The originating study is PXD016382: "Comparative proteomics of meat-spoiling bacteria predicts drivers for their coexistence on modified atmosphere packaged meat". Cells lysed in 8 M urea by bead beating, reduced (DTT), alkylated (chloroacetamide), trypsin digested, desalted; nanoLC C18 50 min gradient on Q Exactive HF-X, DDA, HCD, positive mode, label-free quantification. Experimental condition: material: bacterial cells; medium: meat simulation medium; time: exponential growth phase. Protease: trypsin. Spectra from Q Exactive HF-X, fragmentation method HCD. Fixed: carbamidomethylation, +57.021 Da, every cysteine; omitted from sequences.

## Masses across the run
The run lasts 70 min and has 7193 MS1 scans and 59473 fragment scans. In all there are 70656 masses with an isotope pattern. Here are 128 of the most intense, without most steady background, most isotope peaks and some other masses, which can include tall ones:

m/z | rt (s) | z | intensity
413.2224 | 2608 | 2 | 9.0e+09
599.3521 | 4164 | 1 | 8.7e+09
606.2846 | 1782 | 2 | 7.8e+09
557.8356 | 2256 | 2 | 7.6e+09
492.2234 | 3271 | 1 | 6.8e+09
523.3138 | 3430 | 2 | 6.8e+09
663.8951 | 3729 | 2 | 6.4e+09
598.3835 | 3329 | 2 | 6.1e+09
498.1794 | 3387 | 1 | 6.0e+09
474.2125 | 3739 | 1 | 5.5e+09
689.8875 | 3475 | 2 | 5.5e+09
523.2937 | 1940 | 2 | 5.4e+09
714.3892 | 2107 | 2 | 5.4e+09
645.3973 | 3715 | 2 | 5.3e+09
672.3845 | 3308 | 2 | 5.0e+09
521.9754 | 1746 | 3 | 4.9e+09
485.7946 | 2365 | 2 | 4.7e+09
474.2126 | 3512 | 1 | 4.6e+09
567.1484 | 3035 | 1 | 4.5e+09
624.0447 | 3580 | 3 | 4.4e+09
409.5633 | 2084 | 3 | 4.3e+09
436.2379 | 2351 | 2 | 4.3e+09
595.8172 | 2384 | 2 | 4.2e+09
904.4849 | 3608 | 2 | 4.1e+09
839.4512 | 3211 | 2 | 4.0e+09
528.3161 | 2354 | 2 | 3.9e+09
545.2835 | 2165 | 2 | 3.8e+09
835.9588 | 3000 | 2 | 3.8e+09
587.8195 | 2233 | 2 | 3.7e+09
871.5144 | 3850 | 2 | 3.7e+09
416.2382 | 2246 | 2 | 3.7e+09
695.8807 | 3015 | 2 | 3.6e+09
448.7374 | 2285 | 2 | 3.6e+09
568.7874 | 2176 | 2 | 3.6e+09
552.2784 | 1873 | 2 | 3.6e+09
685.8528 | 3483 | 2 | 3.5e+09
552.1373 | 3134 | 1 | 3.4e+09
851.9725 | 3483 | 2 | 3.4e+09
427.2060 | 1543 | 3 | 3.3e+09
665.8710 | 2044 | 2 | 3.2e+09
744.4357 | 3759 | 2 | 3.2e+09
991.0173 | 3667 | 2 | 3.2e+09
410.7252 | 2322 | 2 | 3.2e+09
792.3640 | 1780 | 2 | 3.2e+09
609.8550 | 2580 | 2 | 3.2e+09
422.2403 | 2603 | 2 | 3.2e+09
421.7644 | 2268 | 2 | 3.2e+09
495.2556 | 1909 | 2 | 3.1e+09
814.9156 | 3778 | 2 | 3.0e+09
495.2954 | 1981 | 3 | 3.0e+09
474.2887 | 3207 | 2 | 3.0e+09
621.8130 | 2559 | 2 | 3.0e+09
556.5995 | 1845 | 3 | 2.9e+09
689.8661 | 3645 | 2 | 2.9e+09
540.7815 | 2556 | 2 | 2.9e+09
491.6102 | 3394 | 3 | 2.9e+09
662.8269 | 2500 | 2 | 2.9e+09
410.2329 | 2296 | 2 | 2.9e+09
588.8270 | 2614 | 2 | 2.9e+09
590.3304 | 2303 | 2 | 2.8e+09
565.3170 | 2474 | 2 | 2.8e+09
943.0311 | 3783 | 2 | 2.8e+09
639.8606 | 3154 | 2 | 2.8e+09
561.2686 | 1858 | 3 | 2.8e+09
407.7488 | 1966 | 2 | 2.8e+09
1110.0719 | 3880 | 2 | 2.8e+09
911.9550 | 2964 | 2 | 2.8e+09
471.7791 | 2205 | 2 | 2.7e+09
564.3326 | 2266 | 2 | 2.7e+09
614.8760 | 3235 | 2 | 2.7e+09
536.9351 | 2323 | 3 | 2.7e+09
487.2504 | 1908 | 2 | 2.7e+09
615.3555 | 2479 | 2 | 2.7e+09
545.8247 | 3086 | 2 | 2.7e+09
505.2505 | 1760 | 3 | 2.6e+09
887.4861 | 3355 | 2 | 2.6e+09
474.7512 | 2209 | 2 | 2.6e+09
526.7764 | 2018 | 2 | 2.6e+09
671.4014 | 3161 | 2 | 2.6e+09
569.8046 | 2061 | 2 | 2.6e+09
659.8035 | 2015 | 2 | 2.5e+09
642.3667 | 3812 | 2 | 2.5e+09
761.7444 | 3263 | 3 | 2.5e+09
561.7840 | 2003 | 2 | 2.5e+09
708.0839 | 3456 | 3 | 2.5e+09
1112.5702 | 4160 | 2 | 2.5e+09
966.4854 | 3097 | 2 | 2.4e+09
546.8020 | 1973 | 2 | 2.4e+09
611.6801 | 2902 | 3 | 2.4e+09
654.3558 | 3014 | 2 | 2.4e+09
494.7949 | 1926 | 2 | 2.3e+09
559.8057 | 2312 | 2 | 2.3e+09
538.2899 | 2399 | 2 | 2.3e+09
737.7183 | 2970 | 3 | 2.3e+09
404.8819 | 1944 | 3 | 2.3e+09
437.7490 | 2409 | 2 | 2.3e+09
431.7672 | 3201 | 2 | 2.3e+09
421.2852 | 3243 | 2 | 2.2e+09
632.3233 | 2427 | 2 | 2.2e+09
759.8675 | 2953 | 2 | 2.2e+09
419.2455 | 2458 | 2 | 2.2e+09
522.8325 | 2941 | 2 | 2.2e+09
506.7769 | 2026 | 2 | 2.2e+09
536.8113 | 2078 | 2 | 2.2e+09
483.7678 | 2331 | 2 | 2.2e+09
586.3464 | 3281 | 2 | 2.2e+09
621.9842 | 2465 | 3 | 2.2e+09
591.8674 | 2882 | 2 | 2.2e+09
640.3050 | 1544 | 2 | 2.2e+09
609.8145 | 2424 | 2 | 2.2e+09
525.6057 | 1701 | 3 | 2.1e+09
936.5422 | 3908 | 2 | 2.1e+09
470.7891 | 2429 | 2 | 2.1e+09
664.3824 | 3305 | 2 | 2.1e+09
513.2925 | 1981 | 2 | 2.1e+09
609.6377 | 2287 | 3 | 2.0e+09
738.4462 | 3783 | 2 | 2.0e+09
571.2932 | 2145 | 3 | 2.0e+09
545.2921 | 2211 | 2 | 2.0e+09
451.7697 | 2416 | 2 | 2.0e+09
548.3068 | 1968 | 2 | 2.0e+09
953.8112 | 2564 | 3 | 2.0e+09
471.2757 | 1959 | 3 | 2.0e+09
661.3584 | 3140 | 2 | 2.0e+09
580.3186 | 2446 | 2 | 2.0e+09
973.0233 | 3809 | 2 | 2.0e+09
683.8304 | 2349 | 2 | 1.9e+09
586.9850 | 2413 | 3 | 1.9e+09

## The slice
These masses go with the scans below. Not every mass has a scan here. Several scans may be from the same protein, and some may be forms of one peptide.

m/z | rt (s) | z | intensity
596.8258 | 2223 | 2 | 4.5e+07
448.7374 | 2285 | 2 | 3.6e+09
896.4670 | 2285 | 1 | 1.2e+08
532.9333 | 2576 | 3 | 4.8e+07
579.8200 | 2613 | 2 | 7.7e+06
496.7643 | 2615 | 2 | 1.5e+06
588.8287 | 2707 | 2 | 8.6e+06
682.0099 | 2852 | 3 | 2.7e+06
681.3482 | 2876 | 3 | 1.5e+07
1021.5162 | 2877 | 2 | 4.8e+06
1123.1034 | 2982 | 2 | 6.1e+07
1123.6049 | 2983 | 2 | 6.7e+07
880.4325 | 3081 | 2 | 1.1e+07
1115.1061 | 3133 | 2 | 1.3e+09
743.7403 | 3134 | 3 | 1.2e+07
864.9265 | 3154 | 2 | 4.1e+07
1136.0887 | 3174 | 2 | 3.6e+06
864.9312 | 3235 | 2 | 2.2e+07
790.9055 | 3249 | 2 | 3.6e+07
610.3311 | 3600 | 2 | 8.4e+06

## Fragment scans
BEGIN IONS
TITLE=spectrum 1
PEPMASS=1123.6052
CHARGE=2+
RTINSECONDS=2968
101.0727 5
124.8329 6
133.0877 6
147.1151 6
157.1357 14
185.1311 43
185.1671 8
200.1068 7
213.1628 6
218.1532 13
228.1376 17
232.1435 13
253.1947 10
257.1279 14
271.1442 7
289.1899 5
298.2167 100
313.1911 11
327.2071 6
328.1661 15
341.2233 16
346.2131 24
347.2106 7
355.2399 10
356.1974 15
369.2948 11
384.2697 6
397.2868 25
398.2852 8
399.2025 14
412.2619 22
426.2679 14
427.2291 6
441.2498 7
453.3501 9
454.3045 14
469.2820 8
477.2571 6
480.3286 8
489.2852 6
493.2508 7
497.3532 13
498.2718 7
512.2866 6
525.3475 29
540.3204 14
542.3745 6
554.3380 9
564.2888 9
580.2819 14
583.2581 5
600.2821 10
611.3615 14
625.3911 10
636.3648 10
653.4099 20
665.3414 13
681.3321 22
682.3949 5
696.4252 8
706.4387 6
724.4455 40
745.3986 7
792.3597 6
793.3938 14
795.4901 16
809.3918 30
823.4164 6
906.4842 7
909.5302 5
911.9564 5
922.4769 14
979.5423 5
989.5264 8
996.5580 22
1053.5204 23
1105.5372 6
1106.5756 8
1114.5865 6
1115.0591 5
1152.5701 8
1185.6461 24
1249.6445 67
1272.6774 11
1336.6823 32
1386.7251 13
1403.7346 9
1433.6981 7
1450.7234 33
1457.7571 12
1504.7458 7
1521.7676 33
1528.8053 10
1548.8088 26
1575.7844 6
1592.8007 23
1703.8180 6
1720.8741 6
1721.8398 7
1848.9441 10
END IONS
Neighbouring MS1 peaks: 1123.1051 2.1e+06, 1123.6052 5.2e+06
Peak assignments: 147.1151: y1 +K, 218.1532: y2 +A, 289.1899: y3 +A, 346.2131: y4 +G, 493.2508: y5 +M(ox), 580.2819: y6 +S, 681.3321: y7 +T, 809.3918: y8 +Q, 922.4769: y9 +I, 1053.5204: y10 +M, 1249.6445: y12 +PV, 1336.6823: y13 +S, 1450.7234: y14 +N, 1521.7676: y15 +A, 1592.8007: y16 +A, 1720.8741: y17 +Q, 185.1311: b2 +AI, 298.2167: b3 +L, 397.2868: b4 +V, 454.3045: b5 +G, 525.3475: b6 +A, 653.4099: b7 +Q, 724.4455: b8 +A, 795.4901: b9 +A, 909.5302: b10 +N, 996.5580: b11 +S, 745.3986: y8-CH4SO, 792.3597: y8-NH3, 989.5264: y10-CH4SO, 1185.6461: y12-CH4SO, 1272.6774: y13-CH4SO, 1386.7251: y14-CH4SO, 1433.6981: y14-NH3, 1457.7571: y15-CH4SO, 1504.7458: y15-NH3, 1528.8053: y16-CH4SO, 1575.7844: y16-NH3, 1703.8180: y17-NH3, 706.4387: b8-H2O, 979.5423: b11-NH3, 157.1357: a2, 497.3532: a6, 1114.5865: prec-NH3++, 185.1671: LV-CO internal, 200.1068: AQ internal, 213.1628: LV internal, 228.1376: VGA internal, 257.1279: GAQ internal, 271.1442: AQA internal, 328.1661: GAQA internal, 341.2233: LVGA internal, 356.1974: VGAQ internal, 101.0727: immonium Q
Suggested sequence: AILVGAQAANSPVMIQTSM(ox)GAAK at M+1, fairly confident

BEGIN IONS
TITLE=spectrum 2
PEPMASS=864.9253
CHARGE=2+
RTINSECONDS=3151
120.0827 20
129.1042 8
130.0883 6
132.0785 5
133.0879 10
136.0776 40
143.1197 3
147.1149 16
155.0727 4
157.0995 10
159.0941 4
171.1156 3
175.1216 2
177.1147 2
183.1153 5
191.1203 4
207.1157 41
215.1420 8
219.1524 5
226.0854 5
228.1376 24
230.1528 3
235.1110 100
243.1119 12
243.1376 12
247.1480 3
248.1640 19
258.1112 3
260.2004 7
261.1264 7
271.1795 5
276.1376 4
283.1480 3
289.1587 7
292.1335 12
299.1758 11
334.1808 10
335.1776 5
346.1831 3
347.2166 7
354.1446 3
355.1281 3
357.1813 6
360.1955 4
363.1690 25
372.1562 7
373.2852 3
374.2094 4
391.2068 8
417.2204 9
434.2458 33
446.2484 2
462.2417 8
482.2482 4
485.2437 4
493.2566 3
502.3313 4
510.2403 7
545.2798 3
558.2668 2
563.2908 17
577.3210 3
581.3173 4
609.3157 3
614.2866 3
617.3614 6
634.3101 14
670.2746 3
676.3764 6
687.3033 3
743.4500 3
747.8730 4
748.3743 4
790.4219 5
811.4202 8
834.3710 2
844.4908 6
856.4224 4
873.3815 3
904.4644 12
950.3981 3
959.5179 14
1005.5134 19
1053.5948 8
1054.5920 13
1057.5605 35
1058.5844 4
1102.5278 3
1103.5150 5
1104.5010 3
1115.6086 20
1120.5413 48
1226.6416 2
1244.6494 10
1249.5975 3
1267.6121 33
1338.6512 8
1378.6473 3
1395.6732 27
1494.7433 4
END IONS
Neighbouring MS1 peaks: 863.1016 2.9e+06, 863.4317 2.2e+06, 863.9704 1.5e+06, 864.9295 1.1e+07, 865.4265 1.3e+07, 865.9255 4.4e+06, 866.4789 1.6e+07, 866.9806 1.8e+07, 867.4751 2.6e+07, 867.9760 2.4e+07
Peak assignments: 147.1149: y1 +K, 248.1640: y2 +T, 434.2458: y3 +W, 563.2908: y4 +E, 676.3764: y5 +L, 790.4219: y6 +N, 904.4644: y7 +N, 1005.5134: y8 +T, 1120.5413: y9 +N(deam), 1267.6121: y10 +F, 634.3101: y10++, 1338.6512: y11 +A, 1395.6732: y12 +G, 1494.7433: y13 +V, 747.8730: y13++, 235.1110: b2 +YA, 334.1808: b3 +V, 391.2068: b4 +G, 462.2417: b5 +A, 609.3157: b6 +F, 129.1042: y1-H2O, 130.0883: y1-NH3, 230.1528: y2-H2O, 417.2204: y3-NH3, 545.2798: y4-H2O, 1102.5278: y9-H2O, 1103.5150: y9-NH3, 1249.5975: y10-H2O, 1378.6473: y12-NH3, 207.1157: a2, 581.3173: a6, 143.1197: AV-CO internal, 157.0995: VG internal, 171.1156: AV internal, 215.1420: LE-CO internal, 228.1376: NL internal, 243.1376: LE internal, 276.1376: GAF internal, 299.1758: AVGA internal, 357.1813: NLE internal, 120.0827: immonium F, 136.0776: immonium Y, 159.0941: immonium W, 748.3743: y13++ M+1
Suggested sequence: YAVGAFN(deam)TNNLEWTK, confident

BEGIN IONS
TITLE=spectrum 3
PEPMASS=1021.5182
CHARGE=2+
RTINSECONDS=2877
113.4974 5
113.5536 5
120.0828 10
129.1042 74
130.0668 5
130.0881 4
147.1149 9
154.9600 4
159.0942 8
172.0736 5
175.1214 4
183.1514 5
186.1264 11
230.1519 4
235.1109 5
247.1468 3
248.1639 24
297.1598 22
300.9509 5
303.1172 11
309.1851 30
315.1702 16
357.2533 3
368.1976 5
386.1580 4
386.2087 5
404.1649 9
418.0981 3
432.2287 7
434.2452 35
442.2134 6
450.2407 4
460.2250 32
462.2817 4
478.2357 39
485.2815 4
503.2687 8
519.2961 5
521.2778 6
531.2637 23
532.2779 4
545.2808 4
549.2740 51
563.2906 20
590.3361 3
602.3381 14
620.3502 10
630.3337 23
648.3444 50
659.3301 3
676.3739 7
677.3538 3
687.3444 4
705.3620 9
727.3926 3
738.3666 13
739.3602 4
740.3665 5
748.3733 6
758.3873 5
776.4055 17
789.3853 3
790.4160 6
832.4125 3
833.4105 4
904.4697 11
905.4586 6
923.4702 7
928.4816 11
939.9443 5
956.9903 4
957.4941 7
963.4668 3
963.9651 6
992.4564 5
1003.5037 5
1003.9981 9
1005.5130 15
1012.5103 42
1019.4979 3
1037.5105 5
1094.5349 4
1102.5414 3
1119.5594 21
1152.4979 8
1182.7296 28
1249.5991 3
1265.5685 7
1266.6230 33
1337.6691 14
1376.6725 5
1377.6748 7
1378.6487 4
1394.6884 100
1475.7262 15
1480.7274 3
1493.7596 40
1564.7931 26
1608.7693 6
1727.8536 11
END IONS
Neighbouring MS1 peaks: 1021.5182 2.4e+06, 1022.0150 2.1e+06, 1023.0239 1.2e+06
Relative to scan 2, the neutral mass is about 313.19 Da heavier. The peaks in common include that scan's y1, y2, y3, y4, y5, y6, y7 and y8.
Peak assignments: 147.1149: y1 +K, 248.1639: y2 +T, 434.2452: y3 +W, 563.2906: y4 +E, 676.3739: y5 +L, 790.4160: y6 +N, 904.4697: y7 +N, 1005.5130: y8 +T, 1119.5594: y9 +N, 1266.6230: y10 +F, 1337.6691: y11 +A, 1394.6884: y12 +G, 1493.7596: y13 +V, 1564.7931: y14 +A, 1727.8536: y15 +Y, 928.4816: y16++ +K, 956.9903: y17++ +G, 315.1702: b3 +EGK, 478.2357: b4 +Y, 549.2740: b5 +A, 648.3444: b6 +V, 705.3620: b7 +G, 776.4055: b8 +A, 923.4702: b9 +F, 1037.5105: b10 +N, 740.3665: b14++, 1608.7693: b15 +E, 129.1042: y1-H2O, 130.0881: y1-NH3, 230.1519: y2-H2O, 545.2808: y4-H2O, 1102.5414: y9-NH3, 1249.5991: y10-NH3, 1376.6725: y12-H2O, 1377.6748: y12-NH3, 738.3666: y13-H2O++, 297.1598: b3-H2O, 460.2250: b4-H2O, 531.2637: b5-H2O, 630.3337: b6-H2O, 758.3873: b8-H2O, 905.4586: b9-H2O, 1019.4979: b10-H2O, 939.9443: b17-NH3++, 450.2407: a4, 521.2778: a5, 620.3502: a6, 1012.5103: prec-H2O++, 186.1264: GK internal, 235.1109: YA internal, 120.0828: immonium F, 159.0942: immonium W, 957.4941: y17++ M+1
Suggested sequence: EGKYAVGAFNTNNLEWTK, confident

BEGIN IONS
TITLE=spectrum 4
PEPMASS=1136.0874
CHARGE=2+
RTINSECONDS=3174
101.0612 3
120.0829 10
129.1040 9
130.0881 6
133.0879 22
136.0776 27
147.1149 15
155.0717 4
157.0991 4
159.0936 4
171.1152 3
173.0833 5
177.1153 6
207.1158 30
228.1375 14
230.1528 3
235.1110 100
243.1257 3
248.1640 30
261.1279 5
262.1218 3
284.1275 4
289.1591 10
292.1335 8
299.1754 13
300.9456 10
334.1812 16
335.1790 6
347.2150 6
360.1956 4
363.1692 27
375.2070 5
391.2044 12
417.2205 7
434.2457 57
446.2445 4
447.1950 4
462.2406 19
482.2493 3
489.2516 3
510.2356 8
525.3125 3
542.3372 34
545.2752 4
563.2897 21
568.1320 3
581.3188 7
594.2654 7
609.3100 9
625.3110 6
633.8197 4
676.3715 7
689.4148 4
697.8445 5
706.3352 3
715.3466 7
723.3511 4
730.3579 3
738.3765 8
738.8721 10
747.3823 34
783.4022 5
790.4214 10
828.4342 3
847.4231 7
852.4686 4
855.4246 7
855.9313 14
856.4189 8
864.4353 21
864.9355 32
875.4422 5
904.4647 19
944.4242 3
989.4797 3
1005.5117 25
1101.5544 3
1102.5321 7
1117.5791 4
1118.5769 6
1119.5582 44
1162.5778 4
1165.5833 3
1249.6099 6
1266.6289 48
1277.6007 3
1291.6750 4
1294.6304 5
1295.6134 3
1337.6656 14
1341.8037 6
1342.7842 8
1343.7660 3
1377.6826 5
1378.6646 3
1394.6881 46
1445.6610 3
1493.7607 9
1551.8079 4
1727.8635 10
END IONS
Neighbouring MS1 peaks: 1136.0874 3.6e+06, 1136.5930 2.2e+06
Peak assignments: 147.1149: y1 +K, 248.1640: y2 +T, 434.2457: y3 +W, 563.2897: y4 +E, 676.3715: y5 +L, 790.4214: y6 +N, 904.4647: y7 +N, 1005.5117: y8 +T, 1119.5582: y9 +N, 1266.6289: y10 +F, 633.8197: y10++, 1337.6656: y11 +A, 1394.6881: y12 +G, 697.8445: y12++, 1493.7607: y13 +V, 747.3823: y13++, 1727.8635: y15 +YA, 864.4353: y15++, 129.1040: y1-H2O, 130.0881: y1-NH3, 230.1528: y2-H2O, 417.2205: y3-NH3, 545.2752: y4-H2O, 1101.5544: y9-H2O, 1102.5321: y9-NH3, 1249.6099: y10-NH3, 625.3110: y10-NH3++, 738.3765: y13-H2O++, 738.8721: y13-NH3++, 855.4246: y15-H2O++, 157.0991: VG internal, 171.1152: AV internal, 207.1158: YA-CO internal, 228.1375: NL internal, 235.1110: YA internal, 262.1218: FN internal, 299.1754: AVGA internal, 334.1812: YAV internal, 363.1692: FNT internal, 375.2070: VGAF internal, 391.2044: YAVG internal, 120.0829: immonium F, 136.0776: immonium Y, 159.0936: immonium W, 855.9313: y15-H2O++ M+1, 864.9355: y15++ M+1
Suggested sequence: AREGKYAVGAFNTNNLEWTK at M+2, confident

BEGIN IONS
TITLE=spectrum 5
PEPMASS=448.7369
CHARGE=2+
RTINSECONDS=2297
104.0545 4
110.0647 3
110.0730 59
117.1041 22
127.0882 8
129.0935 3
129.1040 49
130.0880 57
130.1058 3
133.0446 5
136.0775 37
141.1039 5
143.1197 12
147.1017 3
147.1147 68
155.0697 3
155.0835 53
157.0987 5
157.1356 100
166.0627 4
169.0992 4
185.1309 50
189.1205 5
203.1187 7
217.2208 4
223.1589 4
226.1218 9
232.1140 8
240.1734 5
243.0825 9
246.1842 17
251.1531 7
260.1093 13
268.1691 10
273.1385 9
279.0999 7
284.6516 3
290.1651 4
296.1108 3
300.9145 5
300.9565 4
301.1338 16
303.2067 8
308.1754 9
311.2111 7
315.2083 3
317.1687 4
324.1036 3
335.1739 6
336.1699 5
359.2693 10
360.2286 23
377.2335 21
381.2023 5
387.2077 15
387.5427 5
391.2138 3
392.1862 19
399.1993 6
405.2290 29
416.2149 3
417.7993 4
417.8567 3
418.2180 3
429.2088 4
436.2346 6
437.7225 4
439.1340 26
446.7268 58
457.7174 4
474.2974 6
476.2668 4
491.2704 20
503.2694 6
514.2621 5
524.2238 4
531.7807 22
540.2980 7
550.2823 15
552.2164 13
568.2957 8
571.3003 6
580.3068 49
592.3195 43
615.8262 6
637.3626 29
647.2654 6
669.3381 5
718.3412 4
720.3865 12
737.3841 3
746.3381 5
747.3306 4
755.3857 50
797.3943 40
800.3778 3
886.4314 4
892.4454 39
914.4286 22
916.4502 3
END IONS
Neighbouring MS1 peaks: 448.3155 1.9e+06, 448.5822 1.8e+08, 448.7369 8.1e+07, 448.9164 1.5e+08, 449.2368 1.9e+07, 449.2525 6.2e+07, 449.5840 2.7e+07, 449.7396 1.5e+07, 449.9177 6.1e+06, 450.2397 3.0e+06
Peak assignments: 147.1147: y1 +K, 246.1842: y2 +V, 359.2693: y3 +L, 474.2974: y4 +D, 637.3626: y5 +Y, 797.3943: y6 +C, 399.1993: y6++, 260.1093: b2 +VC, 129.1040: y1-H2O, 130.0880: y1-NH3, 232.1140: a2, 392.1862: YDL internal, 439.1340: CYD internal, 552.2164: CYDL internal, 133.0446: immonium C(cam), 136.0775: immonium Y, 130.1058: y1-H2O M+1
Suggested sequence: VCYDLVK, confident

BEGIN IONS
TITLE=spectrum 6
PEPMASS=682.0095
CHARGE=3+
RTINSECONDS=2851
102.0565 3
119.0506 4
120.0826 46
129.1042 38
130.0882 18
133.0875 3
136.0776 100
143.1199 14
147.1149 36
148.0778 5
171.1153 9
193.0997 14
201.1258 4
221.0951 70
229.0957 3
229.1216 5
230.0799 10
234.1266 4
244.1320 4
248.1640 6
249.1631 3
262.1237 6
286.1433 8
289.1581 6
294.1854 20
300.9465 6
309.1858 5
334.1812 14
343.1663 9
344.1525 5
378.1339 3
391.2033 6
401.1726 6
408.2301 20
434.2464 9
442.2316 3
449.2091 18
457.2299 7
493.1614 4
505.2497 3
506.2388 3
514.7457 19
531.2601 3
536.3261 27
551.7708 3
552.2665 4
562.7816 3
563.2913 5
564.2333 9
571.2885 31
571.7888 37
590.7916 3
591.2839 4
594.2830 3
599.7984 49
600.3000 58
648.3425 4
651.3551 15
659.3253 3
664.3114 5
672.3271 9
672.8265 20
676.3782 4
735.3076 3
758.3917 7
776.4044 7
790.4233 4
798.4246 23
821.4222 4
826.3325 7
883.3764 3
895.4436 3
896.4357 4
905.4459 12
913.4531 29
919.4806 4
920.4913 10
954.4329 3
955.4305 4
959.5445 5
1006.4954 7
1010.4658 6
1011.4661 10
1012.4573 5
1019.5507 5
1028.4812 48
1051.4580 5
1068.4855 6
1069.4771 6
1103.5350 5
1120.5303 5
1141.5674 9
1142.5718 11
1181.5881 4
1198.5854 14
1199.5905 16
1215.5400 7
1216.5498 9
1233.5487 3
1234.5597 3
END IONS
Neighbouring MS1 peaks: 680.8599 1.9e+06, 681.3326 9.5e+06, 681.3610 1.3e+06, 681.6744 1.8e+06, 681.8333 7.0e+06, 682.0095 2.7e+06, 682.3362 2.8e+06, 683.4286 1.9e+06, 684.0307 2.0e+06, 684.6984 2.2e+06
Peak assignments: 147.1149: y1 +K, 248.1640: y2 +T, 434.2464: y3 +W, 563.2913: y4 +E, 676.3782: y5 +L, 790.4233: y6 +N, 905.4459: y7 +N(deam), 1006.4954: y8 +T, 1120.5303: y9 +N, 648.3425: b6, 776.4044: b8 +GA, 129.1042: y1-H2O, 130.0882: y1-NH3, 551.7708: y9-H2O++, 552.2665: y9-NH3++, 531.2601: b5-H2O, 758.3917: b8-H2O, 102.0565: a1, 334.1812: YAV internal, 343.1663: N(deam)NL internal, 391.2033: YAVG internal, 120.0826: immonium F, 136.0776: immonium Y
Suggested sequence: EGKYAVGAFNTN(deam)NLEWTK at M+1, leaning

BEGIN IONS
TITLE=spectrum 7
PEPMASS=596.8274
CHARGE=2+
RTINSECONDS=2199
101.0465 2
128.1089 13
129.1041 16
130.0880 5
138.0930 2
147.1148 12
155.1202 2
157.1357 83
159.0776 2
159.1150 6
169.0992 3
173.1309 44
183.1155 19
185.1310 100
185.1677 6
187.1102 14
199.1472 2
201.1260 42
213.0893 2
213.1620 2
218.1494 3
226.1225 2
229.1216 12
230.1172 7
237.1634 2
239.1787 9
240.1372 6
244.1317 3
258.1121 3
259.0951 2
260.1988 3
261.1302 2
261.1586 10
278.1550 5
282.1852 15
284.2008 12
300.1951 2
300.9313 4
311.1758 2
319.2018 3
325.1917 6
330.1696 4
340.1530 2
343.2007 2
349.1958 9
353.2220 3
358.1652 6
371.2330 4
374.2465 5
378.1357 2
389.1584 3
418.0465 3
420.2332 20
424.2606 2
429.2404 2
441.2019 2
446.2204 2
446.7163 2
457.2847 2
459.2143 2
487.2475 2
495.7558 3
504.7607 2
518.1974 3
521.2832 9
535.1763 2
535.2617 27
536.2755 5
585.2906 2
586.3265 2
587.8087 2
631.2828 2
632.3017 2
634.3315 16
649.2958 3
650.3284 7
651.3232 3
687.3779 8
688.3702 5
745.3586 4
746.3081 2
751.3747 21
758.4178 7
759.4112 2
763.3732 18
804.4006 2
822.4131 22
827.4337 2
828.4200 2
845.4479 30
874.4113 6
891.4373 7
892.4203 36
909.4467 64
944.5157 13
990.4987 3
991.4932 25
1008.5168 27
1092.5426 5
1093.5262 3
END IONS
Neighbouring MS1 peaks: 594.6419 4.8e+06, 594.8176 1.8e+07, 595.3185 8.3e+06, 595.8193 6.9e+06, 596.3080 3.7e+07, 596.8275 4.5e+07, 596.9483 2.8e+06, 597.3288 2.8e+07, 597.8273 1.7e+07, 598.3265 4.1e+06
Peak assignments: 147.1148: y1 +K, 261.1586: y2 +N, 374.2465: y3 +L, 521.2832: y4 +M(ox), 650.3284: y5 +E, 751.3747: y6 +T, 822.4131: y7 +A, 909.4467: y8 +S, 1008.5168: y9 +V, 504.7607: y9++, 185.1310: b2 +AL, 284.2008: b3 +V, 371.2330: b4 +S, 129.1041: y1-H2O, 130.0880: y1-NH3, 244.1317: y2-NH3, 457.2847: y4-CH4SO, 586.3265: y5-CH4SO, 687.3779: y6-CH4SO, 758.4178: y7-CH4SO, 804.4006: y7-H2O, 845.4479: y8-CH4SO, 891.4373: y8-H2O, 892.4203: y8-NH3, 446.2204: y8-H2O++, 446.7163: y8-NH3++, 944.5157: y9-CH4SO, 990.4987: y9-H2O, 991.4932: y9-NH3, 495.7558: y9-H2O++, 353.2220: b4-H2O, 424.2606: b5-H2O, 157.1357: a2, 159.0776: SA internal, 159.1150: VS-CO internal, 169.0992: VS-H2O internal, 185.1677: LV-CO internal, 187.1102: VS internal, 213.1620: LV internal, 261.1302: M(ox)L internal, 282.1852: LVS-H2O internal, 300.1951: LVS internal, 378.1357: TEM(ox) internal
Suggested sequence: ALVSATEM(ox)LNK, fairly confident

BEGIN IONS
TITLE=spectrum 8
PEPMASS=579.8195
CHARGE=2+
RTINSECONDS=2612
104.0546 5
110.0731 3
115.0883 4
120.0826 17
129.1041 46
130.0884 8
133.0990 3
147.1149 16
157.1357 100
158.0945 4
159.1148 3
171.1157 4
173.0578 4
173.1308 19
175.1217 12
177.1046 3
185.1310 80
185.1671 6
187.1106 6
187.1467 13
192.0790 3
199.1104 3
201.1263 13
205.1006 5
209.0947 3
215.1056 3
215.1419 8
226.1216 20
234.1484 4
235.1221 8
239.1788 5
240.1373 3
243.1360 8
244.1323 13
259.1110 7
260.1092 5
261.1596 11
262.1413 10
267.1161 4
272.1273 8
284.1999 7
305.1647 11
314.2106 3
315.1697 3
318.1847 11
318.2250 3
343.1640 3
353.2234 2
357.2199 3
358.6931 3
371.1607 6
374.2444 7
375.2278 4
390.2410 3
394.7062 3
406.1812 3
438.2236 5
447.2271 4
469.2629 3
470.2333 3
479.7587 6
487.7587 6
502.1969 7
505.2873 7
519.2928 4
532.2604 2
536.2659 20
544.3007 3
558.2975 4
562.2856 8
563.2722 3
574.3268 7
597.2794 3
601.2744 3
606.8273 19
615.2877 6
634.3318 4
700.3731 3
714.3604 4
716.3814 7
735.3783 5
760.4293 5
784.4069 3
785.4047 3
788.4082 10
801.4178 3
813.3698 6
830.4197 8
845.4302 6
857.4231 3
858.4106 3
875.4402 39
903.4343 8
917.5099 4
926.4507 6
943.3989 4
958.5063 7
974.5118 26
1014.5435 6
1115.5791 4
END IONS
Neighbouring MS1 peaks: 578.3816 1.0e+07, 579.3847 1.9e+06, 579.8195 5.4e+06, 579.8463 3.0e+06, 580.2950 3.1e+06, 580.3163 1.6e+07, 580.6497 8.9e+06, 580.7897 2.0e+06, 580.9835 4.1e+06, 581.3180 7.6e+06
Peak assignments: 147.1149: y1 +K, 261.1596: y2 +N, 374.2444: y3 +L, 505.2873: y4 +M, 634.3318: y5 +E, 735.3783: y6 +T, 875.4402: y8 +S(-h2o)A, 438.2236: y8++, 974.5118: y9 +V, 487.7587: y9++, 544.3007: y10++ +L, 185.1310: b2 +AL, 284.1999: b3 +V, 353.2234: b4 +S(-h2o), 129.1041: y1-H2O, 130.0884: y1-NH3, 244.1323: y2-NH3, 357.2199: y3-NH3, 788.4082: y7-H2O, 394.7062: y7-H2O++, 857.4231: y8-H2O, 858.4106: y8-NH3, 157.1357: a2, 240.1373: VS(-h2o)A internal, 371.1607: S(-h2o)ATE internal, 104.0546: immonium M
Suggested sequence: ALVS(-h2o)ATEMLNK, tentative; or ALVSAT(-h2o)EMLNK, doubtful

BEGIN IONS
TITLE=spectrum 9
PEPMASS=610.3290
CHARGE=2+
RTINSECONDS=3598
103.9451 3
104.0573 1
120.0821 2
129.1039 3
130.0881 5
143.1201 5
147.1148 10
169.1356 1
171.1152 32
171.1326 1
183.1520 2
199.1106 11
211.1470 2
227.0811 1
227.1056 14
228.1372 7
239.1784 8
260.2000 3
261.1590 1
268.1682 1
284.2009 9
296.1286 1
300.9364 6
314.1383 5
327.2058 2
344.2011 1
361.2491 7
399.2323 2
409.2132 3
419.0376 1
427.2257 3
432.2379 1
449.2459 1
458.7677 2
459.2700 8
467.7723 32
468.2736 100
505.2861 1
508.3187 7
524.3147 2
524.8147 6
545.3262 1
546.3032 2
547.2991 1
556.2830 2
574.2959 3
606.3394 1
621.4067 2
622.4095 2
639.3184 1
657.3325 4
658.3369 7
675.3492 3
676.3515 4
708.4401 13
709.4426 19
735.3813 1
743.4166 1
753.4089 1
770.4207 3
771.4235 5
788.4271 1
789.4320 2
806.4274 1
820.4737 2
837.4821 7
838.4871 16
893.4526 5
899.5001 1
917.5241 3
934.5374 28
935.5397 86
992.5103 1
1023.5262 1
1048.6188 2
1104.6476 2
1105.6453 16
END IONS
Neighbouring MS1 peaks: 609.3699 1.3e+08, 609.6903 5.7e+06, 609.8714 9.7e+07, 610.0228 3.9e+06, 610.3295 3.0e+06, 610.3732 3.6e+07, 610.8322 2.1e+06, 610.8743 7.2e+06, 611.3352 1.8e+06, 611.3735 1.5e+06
Peak assignments: 147.1148: y1 +K, 261.1590: y2 +N, 505.2861: y4 +ML, 735.3813: y6 +TE, 893.4526: y8 +SA, 228.1372: b2 +(carb)-AL, 327.2058: b3 +V, 129.1039: y1-H2O, 130.0881: y1-NH3
Suggested sequence: (carb)-ALVSATEMLNK, tentative

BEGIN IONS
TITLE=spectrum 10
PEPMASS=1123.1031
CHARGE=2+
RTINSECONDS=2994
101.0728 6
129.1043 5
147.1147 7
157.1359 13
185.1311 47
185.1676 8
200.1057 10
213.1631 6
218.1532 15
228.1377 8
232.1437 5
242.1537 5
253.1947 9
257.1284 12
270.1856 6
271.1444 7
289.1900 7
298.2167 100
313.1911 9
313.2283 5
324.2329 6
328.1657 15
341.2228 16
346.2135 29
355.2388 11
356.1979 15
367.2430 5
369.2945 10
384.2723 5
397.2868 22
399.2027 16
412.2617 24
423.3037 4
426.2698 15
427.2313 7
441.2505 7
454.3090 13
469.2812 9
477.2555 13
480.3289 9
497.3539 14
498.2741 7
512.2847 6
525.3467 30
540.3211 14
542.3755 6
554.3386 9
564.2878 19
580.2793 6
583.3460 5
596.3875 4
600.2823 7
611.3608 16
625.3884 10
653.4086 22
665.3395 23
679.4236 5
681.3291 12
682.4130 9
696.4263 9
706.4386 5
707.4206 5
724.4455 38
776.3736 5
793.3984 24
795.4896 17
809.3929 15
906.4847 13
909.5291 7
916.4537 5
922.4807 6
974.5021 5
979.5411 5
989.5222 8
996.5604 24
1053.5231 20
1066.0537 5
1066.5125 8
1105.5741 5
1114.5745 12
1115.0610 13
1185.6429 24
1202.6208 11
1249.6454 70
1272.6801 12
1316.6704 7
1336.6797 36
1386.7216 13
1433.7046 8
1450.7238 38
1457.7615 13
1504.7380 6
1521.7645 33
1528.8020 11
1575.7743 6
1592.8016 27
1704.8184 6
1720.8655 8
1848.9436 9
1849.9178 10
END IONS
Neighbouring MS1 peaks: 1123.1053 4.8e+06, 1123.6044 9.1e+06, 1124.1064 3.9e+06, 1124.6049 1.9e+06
Peak assignments: 147.1147: y1 +K, 218.1532: y2 +A, 289.1900: y3 +A, 346.2135: y4 +G, 477.2555: y5 +M, 564.2878: y6 +S, 665.3395: y7 +T, 793.3984: y8 +Q, 906.4847: y9 +I, 1053.5231: y10 +M(ox), 1249.6454: y12 +PV, 1336.6797: y13 +S, 1450.7238: y14 +N, 1521.7645: y15 +A, 1592.8016: y16 +A, 1720.8655: y17 +Q, 974.5021: y20++ +VGA, 185.1311: b2 +AI, 298.2167: b3 +L, 397.2868: b4 +V, 454.3090: b5 +G, 525.3467: b6 +A, 653.4086: b7 +Q, 724.4455: b8 +A, 795.4896: b9 +A, 909.5291: b10 +N, 996.5604: b11 +S, 129.1043: y1-H2O, 776.3736: y8-NH3, 989.5222: y10-CH4SO, 1185.6429: y12-CH4SO, 1272.6801: y13-CH4SO, 1386.7216: y14-CH4SO, 1433.7046: y14-NH3, 1457.7615: y15-CH4SO, 1504.7380: y15-NH3, 1528.8020: y16-CH4SO, 1575.7743: y16-NH3, 916.4537: y19-NH3++, 706.4386: b8-H2O, 707.4206: b8-NH3, 979.5411: b11-NH3, 157.1359: a2, 369.2945: a4, 497.3539: a6, 185.1676: LV-CO internal, 200.1057: AQ internal, 213.1631: LV internal, 228.1377: VGA internal, 242.1537: IQ internal, 257.1284: GAQ internal, 270.1856: LVG internal, 271.1444: AQA internal, 328.1657: GAQA internal, 341.2228: LVGA internal, 356.1979: VGAQ internal, 101.0728: immonium Q
Suggested sequence: AILVGAQAANSPVM(ox)IQTSMGAAK, confident

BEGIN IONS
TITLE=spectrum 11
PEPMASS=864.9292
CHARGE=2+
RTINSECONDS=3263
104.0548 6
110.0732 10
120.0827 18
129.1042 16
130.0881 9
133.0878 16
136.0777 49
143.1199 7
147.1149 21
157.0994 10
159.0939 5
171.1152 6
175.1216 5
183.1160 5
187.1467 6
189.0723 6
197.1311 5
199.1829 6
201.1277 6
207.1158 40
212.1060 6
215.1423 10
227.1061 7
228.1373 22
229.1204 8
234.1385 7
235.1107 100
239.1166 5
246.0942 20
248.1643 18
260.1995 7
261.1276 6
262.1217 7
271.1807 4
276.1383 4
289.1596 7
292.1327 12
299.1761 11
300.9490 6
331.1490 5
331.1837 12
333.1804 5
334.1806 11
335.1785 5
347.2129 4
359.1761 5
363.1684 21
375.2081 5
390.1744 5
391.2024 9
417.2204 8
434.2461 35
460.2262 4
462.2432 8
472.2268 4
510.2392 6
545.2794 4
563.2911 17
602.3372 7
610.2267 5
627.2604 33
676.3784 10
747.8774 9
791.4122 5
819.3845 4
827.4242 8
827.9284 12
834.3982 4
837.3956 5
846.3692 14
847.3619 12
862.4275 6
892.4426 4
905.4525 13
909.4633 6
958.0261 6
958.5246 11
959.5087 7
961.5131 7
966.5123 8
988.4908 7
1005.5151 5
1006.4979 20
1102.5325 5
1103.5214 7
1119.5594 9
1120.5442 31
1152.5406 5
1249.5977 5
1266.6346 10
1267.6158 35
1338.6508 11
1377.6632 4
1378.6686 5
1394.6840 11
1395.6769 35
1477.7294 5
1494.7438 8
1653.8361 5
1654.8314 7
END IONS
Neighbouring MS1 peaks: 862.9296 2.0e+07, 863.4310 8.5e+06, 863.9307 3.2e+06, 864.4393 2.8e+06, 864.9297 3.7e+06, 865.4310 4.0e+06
Same precursor as scan 2, but 2 min later. A modification may sit on another residue here, which would move the fragments between the two sites. The peaks in common include scan 2's y4, y5, y9, y10, y11, y12, y13 and y13++.
Peak assignments: 147.1149: y1 +K, 248.1643: y2 +T, 434.2461: y3 +W, 563.2911: y4 +E, 676.3784: y5 +L, 791.4122: y6 +N(deam), 905.4525: y7 +N, 1006.4979: y8 +T, 1120.5442: y9 +N, 1267.6158: y10 +F, 1338.6508: y11 +A, 1395.6769: y12 +G, 1494.7438: y13 +V, 747.8774: y13++, 235.1107: b2 +YA, 334.1806: b3 +V, 391.2024: b4 +G, 462.2432: b5 +A, 129.1042: y1-H2O, 130.0881: y1-NH3, 417.2204: y3-NH3, 545.2794: y4-H2O, 988.4908: y8-H2O, 1102.5325: y9-H2O, 1103.5214: y9-NH3, 1249.5977: y10-H2O, 1377.6632: y12-H2O, 1477.7294: y13-NH3, 207.1158: a2, 143.1199: AV-CO internal, 157.0994: VG internal, 171.1152: AV internal, 201.1277: N(deam)L-CO internal, 228.1373: AVG internal, 229.1204: N(deam)L internal, 262.1217: FN internal, 276.1383: GAF internal, 299.1761: AVGA internal, 375.2081: VGAF internal, 120.0827: immonium F, 136.0777: immonium Y, 159.0939: immonium W, 1378.6686: y12-H2O M+1
Suggested sequence: YAVGAFNTNN(deam)LEWTK, leaning; or YAVGAFNTN(deam)NLEWTK, doubtful

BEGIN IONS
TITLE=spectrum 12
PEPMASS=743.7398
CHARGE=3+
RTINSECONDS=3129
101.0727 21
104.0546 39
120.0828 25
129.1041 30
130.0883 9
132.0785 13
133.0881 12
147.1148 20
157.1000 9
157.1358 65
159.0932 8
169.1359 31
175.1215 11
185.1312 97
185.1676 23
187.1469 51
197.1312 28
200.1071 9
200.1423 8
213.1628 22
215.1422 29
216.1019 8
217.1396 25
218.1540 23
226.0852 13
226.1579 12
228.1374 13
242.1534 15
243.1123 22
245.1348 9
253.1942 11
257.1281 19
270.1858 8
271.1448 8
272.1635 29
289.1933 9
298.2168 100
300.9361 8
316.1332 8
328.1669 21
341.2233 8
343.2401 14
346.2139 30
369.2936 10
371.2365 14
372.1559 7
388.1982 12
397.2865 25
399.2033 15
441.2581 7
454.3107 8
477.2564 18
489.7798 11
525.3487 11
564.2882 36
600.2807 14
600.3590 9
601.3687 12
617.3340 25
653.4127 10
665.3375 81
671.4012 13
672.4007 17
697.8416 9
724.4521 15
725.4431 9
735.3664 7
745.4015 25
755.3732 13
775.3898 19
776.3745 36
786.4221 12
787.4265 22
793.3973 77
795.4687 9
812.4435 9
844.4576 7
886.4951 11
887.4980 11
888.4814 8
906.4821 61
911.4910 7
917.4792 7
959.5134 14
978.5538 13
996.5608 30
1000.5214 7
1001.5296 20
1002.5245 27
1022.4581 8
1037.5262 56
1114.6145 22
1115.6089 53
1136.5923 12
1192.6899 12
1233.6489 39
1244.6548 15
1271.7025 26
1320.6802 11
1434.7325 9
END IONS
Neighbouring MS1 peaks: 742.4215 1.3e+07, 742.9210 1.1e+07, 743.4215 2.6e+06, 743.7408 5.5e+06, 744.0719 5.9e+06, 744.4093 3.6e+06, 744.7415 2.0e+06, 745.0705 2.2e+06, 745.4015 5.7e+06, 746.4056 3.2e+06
Compared with scan 10, this peptide measures about 15.99 Da lighter. The peaks in common include scan 10's y2, y3, y4, y5, y6, y7, y8 and y9. Moved by the same mass: that scan's y10 to 1037.5262, y12 to 1233.6489, y13 to 1320.6802, y14 to 1434.7325.
Peak assignments: 147.1148: y1 +K, 218.1540: y2 +A, 289.1933: y3 +A, 346.2139: y4 +G, 477.2564: y5 +M, 564.2882: y6 +S, 665.3375: y7 +T, 793.3973: y8 +Q, 906.4821: y9 +I, 1037.5262: y10 +M, 1136.5923: y11 +V, 1233.6489: y12 +P, 617.3340: y12++, 1320.6802: y13 +S, 1434.7325: y14 +N, 185.1312: b2 +AI, 298.2168: b3 +L, 397.2865: b4 +V, 454.3107: b5 +G, 525.3487: b6 +A, 653.4127: b7 +Q, 724.4521: b8 +A, 996.5608: b11 +ANS, 1192.6899: b13 +PV, 129.1041: y1-H2O, 130.0883: y1-NH3, 200.1423: y2-H2O, 272.1635: y3-NH3, 775.3898: y8-H2O, 776.3745: y8-NH3, 388.1982: y8-H2O++, 888.4814: y9-H2O, 978.5538: b11-H2O, 157.1358: a2, 369.2936: a4, 157.1000: VG internal, 169.1359: PV-CO internal, 185.1676: LV-CO internal, 197.1312: PV internal, 200.1071: AQ internal, 213.1628: LV internal, 217.1396: MI-CO internal, 228.1374: VGA internal, 242.1534: IQ internal, 245.1348: MI internal, 257.1281: GAQ internal, 270.1858: LVG internal, 271.1448: AQA internal, 328.1669: GAQA internal, 341.2233: LVGA internal, 441.2581: PVMI internal, 101.0727: immonium Q, 104.0546: immonium M
Suggested sequence: AILVGAQAANSPVMIQTSMGAAK, confident
Probably co-isolated: TIGVLDVDAPITNR, charge 2, m/z 742.42; its peaks: 175.1215: y1, 215.1422: b2, 371.2365: b4, 600.3590: y5, 786.4221: y7, 1000.5214: y9

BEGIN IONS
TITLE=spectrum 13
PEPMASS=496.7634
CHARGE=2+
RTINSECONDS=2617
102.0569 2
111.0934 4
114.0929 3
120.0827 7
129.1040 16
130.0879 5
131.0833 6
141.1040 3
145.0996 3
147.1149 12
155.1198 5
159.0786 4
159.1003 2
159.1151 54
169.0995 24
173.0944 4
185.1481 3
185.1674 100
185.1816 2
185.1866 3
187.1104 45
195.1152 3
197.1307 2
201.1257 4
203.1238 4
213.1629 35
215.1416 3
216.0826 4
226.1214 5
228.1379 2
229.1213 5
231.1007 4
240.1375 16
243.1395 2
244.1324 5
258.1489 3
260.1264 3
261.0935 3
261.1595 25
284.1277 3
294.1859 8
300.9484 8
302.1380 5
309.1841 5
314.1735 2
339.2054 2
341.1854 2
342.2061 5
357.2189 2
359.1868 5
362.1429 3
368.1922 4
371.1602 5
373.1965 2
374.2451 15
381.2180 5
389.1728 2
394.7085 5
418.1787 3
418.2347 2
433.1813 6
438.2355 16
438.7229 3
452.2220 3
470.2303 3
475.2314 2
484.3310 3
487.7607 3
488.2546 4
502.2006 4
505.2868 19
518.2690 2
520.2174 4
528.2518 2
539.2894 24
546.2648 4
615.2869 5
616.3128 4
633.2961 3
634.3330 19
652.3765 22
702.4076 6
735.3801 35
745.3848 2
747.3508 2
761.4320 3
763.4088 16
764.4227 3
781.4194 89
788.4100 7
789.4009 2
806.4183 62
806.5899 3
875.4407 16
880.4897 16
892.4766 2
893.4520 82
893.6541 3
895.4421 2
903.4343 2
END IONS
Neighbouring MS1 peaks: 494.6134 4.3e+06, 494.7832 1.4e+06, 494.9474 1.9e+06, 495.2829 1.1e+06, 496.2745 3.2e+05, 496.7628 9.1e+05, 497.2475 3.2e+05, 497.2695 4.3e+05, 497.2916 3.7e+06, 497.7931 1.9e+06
Compared with scan 7, the neutral mass is about 200.13 Da lighter. Recurring here: scan 7's y1, y2 and y3.
Peak assignments: 147.1149: y1 +K, 261.1595: y2 +N, 374.2451: y3 +L, 505.2868: y4 +M, 634.3330: y5 +E, 735.3801: y6 +T, 368.1922: y6++, 806.4183: y7 +A, 893.4520: y8 +S, 187.1104: b2 +VS, 258.1489: b3 +A, 129.1040: y1-H2O, 130.0879: y1-NH3, 244.1324: y2-NH3, 357.2189: y3-NH3, 359.1868: y6-H2O++, 788.4100: y7-H2O, 394.7085: y7-H2O++, 875.4407: y8-H2O, 169.0995: b2-H2O, 240.1375: b3-H2O, 341.1854: b4-H2O, 470.2303: b5-H2O, 159.1151: a2, 487.7607: prec-H2O++, 488.2546: prec-NH3++, 131.0833: SA-CO internal, 145.0996: AT-CO internal, 159.0786: SA internal, 173.0944: AT internal, 228.1379: LN internal, 231.1007: TE internal, 260.1264: SAT internal, 261.0935: EM internal, 284.1277: ATE-H2O internal, 302.1380: ATE internal, 362.1429: TEM internal, 389.1728: SATE internal, 433.1813: ATEM internal, 475.2314: TEML internal, 102.0569: immonium E
Suggested sequence: VSATEMLNK, confident

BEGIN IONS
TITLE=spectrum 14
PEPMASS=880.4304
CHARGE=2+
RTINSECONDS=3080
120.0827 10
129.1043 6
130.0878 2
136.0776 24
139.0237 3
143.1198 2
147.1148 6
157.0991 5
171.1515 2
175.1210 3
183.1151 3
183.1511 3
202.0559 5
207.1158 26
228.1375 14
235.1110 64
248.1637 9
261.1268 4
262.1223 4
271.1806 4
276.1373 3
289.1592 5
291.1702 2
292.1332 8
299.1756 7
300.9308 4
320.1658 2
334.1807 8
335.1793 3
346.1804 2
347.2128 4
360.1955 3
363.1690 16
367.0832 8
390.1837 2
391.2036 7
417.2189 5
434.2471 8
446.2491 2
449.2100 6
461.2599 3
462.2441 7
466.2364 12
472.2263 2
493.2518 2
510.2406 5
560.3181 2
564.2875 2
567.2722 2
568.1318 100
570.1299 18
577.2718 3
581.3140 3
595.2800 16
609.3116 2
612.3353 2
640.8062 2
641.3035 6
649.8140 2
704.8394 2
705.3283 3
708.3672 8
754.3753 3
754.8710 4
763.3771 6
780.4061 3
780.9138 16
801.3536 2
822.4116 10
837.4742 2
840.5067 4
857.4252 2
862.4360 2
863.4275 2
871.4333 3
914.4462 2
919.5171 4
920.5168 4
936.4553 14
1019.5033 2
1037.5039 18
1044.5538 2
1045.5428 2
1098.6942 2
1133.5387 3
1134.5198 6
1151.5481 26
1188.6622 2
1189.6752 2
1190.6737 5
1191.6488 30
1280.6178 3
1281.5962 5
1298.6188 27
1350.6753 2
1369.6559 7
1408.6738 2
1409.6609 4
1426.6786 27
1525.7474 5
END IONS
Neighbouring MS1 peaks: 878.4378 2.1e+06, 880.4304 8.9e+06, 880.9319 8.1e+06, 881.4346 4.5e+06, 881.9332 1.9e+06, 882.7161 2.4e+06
Compared with scan 2, the neutral mass is about 31.01 Da heavier. Recurring here: that scan's b2, b3, b4, b5, b6, y1 and y2. Shifted by that mass, divided by the ion's charge: that scan's y9 to 1151.5481, y10 to 1298.6188, y10++ to 649.8140, y11 to 1369.6559, y12 to 1426.6786.
Peak assignments: 147.1148: y1 +K, 248.1637: y2 +T, 466.2364: y3 +W(diox), 595.2800: y4 +E, 708.3672: y5 +L, 822.4116: y6 +N, 936.4553: y7 +N, 1037.5039: y8 +T, 1151.5481: y9 +N, 1298.6188: y10 +F, 649.8140: y10++, 1369.6559: y11 +A, 1426.6786: y12 +G, 1525.7474: y13 +V, 763.3771: y13++, 235.1110: b2 +YA, 334.1807: b3 +V, 391.2036: b4 +G, 462.2441: b5 +A, 609.3116: b6 +F, 129.1043: y1-H2O, 130.0878: y1-NH3, 449.2100: y3-NH3, 577.2718: y4-H2O, 1133.5387: y9-H2O, 1134.5198: y9-NH3, 567.2722: y9-H2O++, 1280.6178: y10-H2O, 1281.5962: y10-NH3, 640.8062: y10-H2O++, 641.3035: y10-NH3++, 1408.6738: y12-H2O, 1409.6609: y12-NH3, 704.8394: y12-H2O++, 705.3283: y12-NH3++, 754.3753: y13-H2O++, 754.8710: y13-NH3++, 207.1158: a2, 434.2471: a5, 581.3140: a6, 157.0991: VG internal, 228.1375: NL internal, 262.1223: FN internal, 276.1373: GAF internal, 299.1756: AVGA internal, 363.1690: FNT internal, 390.1837: GAFN internal, 120.0827: immonium F, 136.0776: immonium Y
Suggested sequence: YAVGAFNTNNLEW(diox)TK, fairly confident

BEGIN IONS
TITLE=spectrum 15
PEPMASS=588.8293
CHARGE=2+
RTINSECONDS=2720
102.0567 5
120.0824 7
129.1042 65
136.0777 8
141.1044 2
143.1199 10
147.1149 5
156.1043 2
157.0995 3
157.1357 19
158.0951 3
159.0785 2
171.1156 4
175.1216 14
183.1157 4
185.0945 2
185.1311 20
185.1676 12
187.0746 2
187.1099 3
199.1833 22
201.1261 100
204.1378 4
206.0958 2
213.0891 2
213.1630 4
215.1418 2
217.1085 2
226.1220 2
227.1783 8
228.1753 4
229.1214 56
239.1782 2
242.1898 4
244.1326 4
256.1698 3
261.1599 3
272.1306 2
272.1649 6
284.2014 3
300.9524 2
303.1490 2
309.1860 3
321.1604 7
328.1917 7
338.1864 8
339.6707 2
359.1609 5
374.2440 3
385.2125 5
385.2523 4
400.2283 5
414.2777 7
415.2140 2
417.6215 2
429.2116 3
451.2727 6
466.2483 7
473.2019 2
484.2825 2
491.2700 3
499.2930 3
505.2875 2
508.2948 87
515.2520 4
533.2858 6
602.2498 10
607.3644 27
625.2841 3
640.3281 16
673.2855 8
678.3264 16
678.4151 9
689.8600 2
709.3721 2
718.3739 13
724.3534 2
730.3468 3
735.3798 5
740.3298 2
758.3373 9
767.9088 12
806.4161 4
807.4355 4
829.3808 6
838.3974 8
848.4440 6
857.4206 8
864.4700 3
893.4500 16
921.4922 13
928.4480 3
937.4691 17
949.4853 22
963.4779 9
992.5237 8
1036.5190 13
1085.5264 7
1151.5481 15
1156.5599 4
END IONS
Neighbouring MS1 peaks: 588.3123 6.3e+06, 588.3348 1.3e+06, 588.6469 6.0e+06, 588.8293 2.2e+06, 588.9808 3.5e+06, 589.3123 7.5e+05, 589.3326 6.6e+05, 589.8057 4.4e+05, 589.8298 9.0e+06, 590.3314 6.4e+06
Relative to scan 7, the neutral mass is about 16.00 Da lighter. Shared peaks include that scan's b2, b3, y1, y2 and y3. Moved by the same mass: that scan's y4 to 505.2875, y6 to 735.3798, y7 to 806.4161, y8 to 893.4500, y9 to 992.5237.
Peak assignments: 147.1149: y1 +K, 261.1599: y2 +N, 374.2440: y3 +L, 505.2875: y4 +M, 735.3798: y6 +TE, 806.4161: y7 +A, 893.4500: y8 +S, 992.5237: y9 +V, 185.1311: b2 +AL, 284.2014: b3 +V, 129.1042: y1-H2O, 244.1326: y2-NH3, 157.1357: a2, 102.0567: immonium E
Suggested sequence: ALVSATEMLNK, fairly confident

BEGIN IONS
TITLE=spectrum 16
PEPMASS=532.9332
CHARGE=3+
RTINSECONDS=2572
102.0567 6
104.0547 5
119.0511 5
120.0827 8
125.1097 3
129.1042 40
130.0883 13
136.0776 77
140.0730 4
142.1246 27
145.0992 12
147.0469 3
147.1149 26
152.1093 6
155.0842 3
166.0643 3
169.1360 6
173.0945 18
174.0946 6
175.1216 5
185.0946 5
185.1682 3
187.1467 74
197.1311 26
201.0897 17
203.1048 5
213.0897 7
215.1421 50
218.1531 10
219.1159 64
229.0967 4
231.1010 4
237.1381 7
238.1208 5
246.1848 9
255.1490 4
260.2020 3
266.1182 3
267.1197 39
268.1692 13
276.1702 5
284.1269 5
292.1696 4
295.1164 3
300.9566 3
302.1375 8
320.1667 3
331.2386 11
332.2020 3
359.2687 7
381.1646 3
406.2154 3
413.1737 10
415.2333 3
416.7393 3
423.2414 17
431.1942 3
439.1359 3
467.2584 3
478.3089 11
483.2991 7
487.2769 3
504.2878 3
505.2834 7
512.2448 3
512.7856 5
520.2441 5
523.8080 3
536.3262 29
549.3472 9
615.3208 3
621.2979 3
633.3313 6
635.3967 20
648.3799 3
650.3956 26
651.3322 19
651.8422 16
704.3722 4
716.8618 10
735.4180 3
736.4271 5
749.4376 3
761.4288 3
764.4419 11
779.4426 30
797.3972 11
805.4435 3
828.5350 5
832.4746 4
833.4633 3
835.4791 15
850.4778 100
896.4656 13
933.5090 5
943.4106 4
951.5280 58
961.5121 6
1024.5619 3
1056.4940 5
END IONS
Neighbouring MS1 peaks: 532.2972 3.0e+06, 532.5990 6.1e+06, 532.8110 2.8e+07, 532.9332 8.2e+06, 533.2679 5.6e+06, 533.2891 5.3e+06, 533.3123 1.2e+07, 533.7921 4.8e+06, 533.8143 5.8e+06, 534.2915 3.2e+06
Peak assignments: 147.1149: y1 +K, 246.1848: y2 +V, 359.2687: y3 +L, 797.3972: y6 +CYD, 896.4656: y7 +V, 1024.5619: y8 +K, 512.7856: y8++, 716.8618: y12++, 295.1164: b2 +YM, 129.1042: y1-H2O, 130.0883: y1-NH3, 267.1197: a2, 104.0547: immonium M, 136.0776: immonium Y
Suggested sequence: YMGGYKVCYDLVK at M+1, confident

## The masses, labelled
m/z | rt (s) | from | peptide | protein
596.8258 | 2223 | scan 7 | ALVSATEM(ox)LNK | fba
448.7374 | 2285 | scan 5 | VCYDLVK | fba
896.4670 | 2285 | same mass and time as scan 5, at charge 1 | VCYDLVK | fba
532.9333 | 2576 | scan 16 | YMGGYKVCYDLVK at M+1 | fba
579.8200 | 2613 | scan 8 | ALVS(-h2o)ATEMLNK (only a guess) | fba, if the peptide is right
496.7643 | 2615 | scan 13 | VSATEMLNK | fba
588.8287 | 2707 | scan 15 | ALVSATEMLNK | fba
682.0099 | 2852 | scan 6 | EGKYAVGAFNTN(deam)NLEWTK at M+1 (uncertain) | fba, if the peptide is right
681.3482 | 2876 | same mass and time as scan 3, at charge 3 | EGKYAVGAFNTNNLEWTK | fba
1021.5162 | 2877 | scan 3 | EGKYAVGAFNTNNLEWTK | fba
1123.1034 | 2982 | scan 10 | AILVGAQAANSPVM(ox)IQTSMGAAK | fba
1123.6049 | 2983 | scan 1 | AILVGAQAANSPVMIQTSM(ox)GAAK at M+1 | fba
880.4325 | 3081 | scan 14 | YAVGAFNTNNLEW(diox)TK | fba
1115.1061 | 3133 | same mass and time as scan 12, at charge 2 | AILVGAQAANSPVMIQTSMGAAK | fba
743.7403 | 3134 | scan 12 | AILVGAQAANSPVMIQTSMGAAK | fba
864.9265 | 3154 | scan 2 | YAVGAFN(deam)TNNLEWTK | fba
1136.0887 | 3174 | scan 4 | AREGKYAVGAFNTNNLEWTK at M+2 | fba
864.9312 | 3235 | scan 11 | YAVGAFNTNN(deam)LEWTK (site uncertain) | fba
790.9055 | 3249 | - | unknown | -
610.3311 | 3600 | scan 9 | (carb)-ALVSATEMLNK (only a guess) | fba, if the peptide is right

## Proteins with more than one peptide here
- Scans 1, 2, 3, 4, 5, 7, 10, 11, 12, 13, 14, 15 and 16: 8 peptides of Fructose-1,6-bisphosphate aldolase, class II (fba, A0A2R7ZQQ4). These scans cover residues 2-68 of its 289 residues. Scans 6, 8 and 9 may belong here too.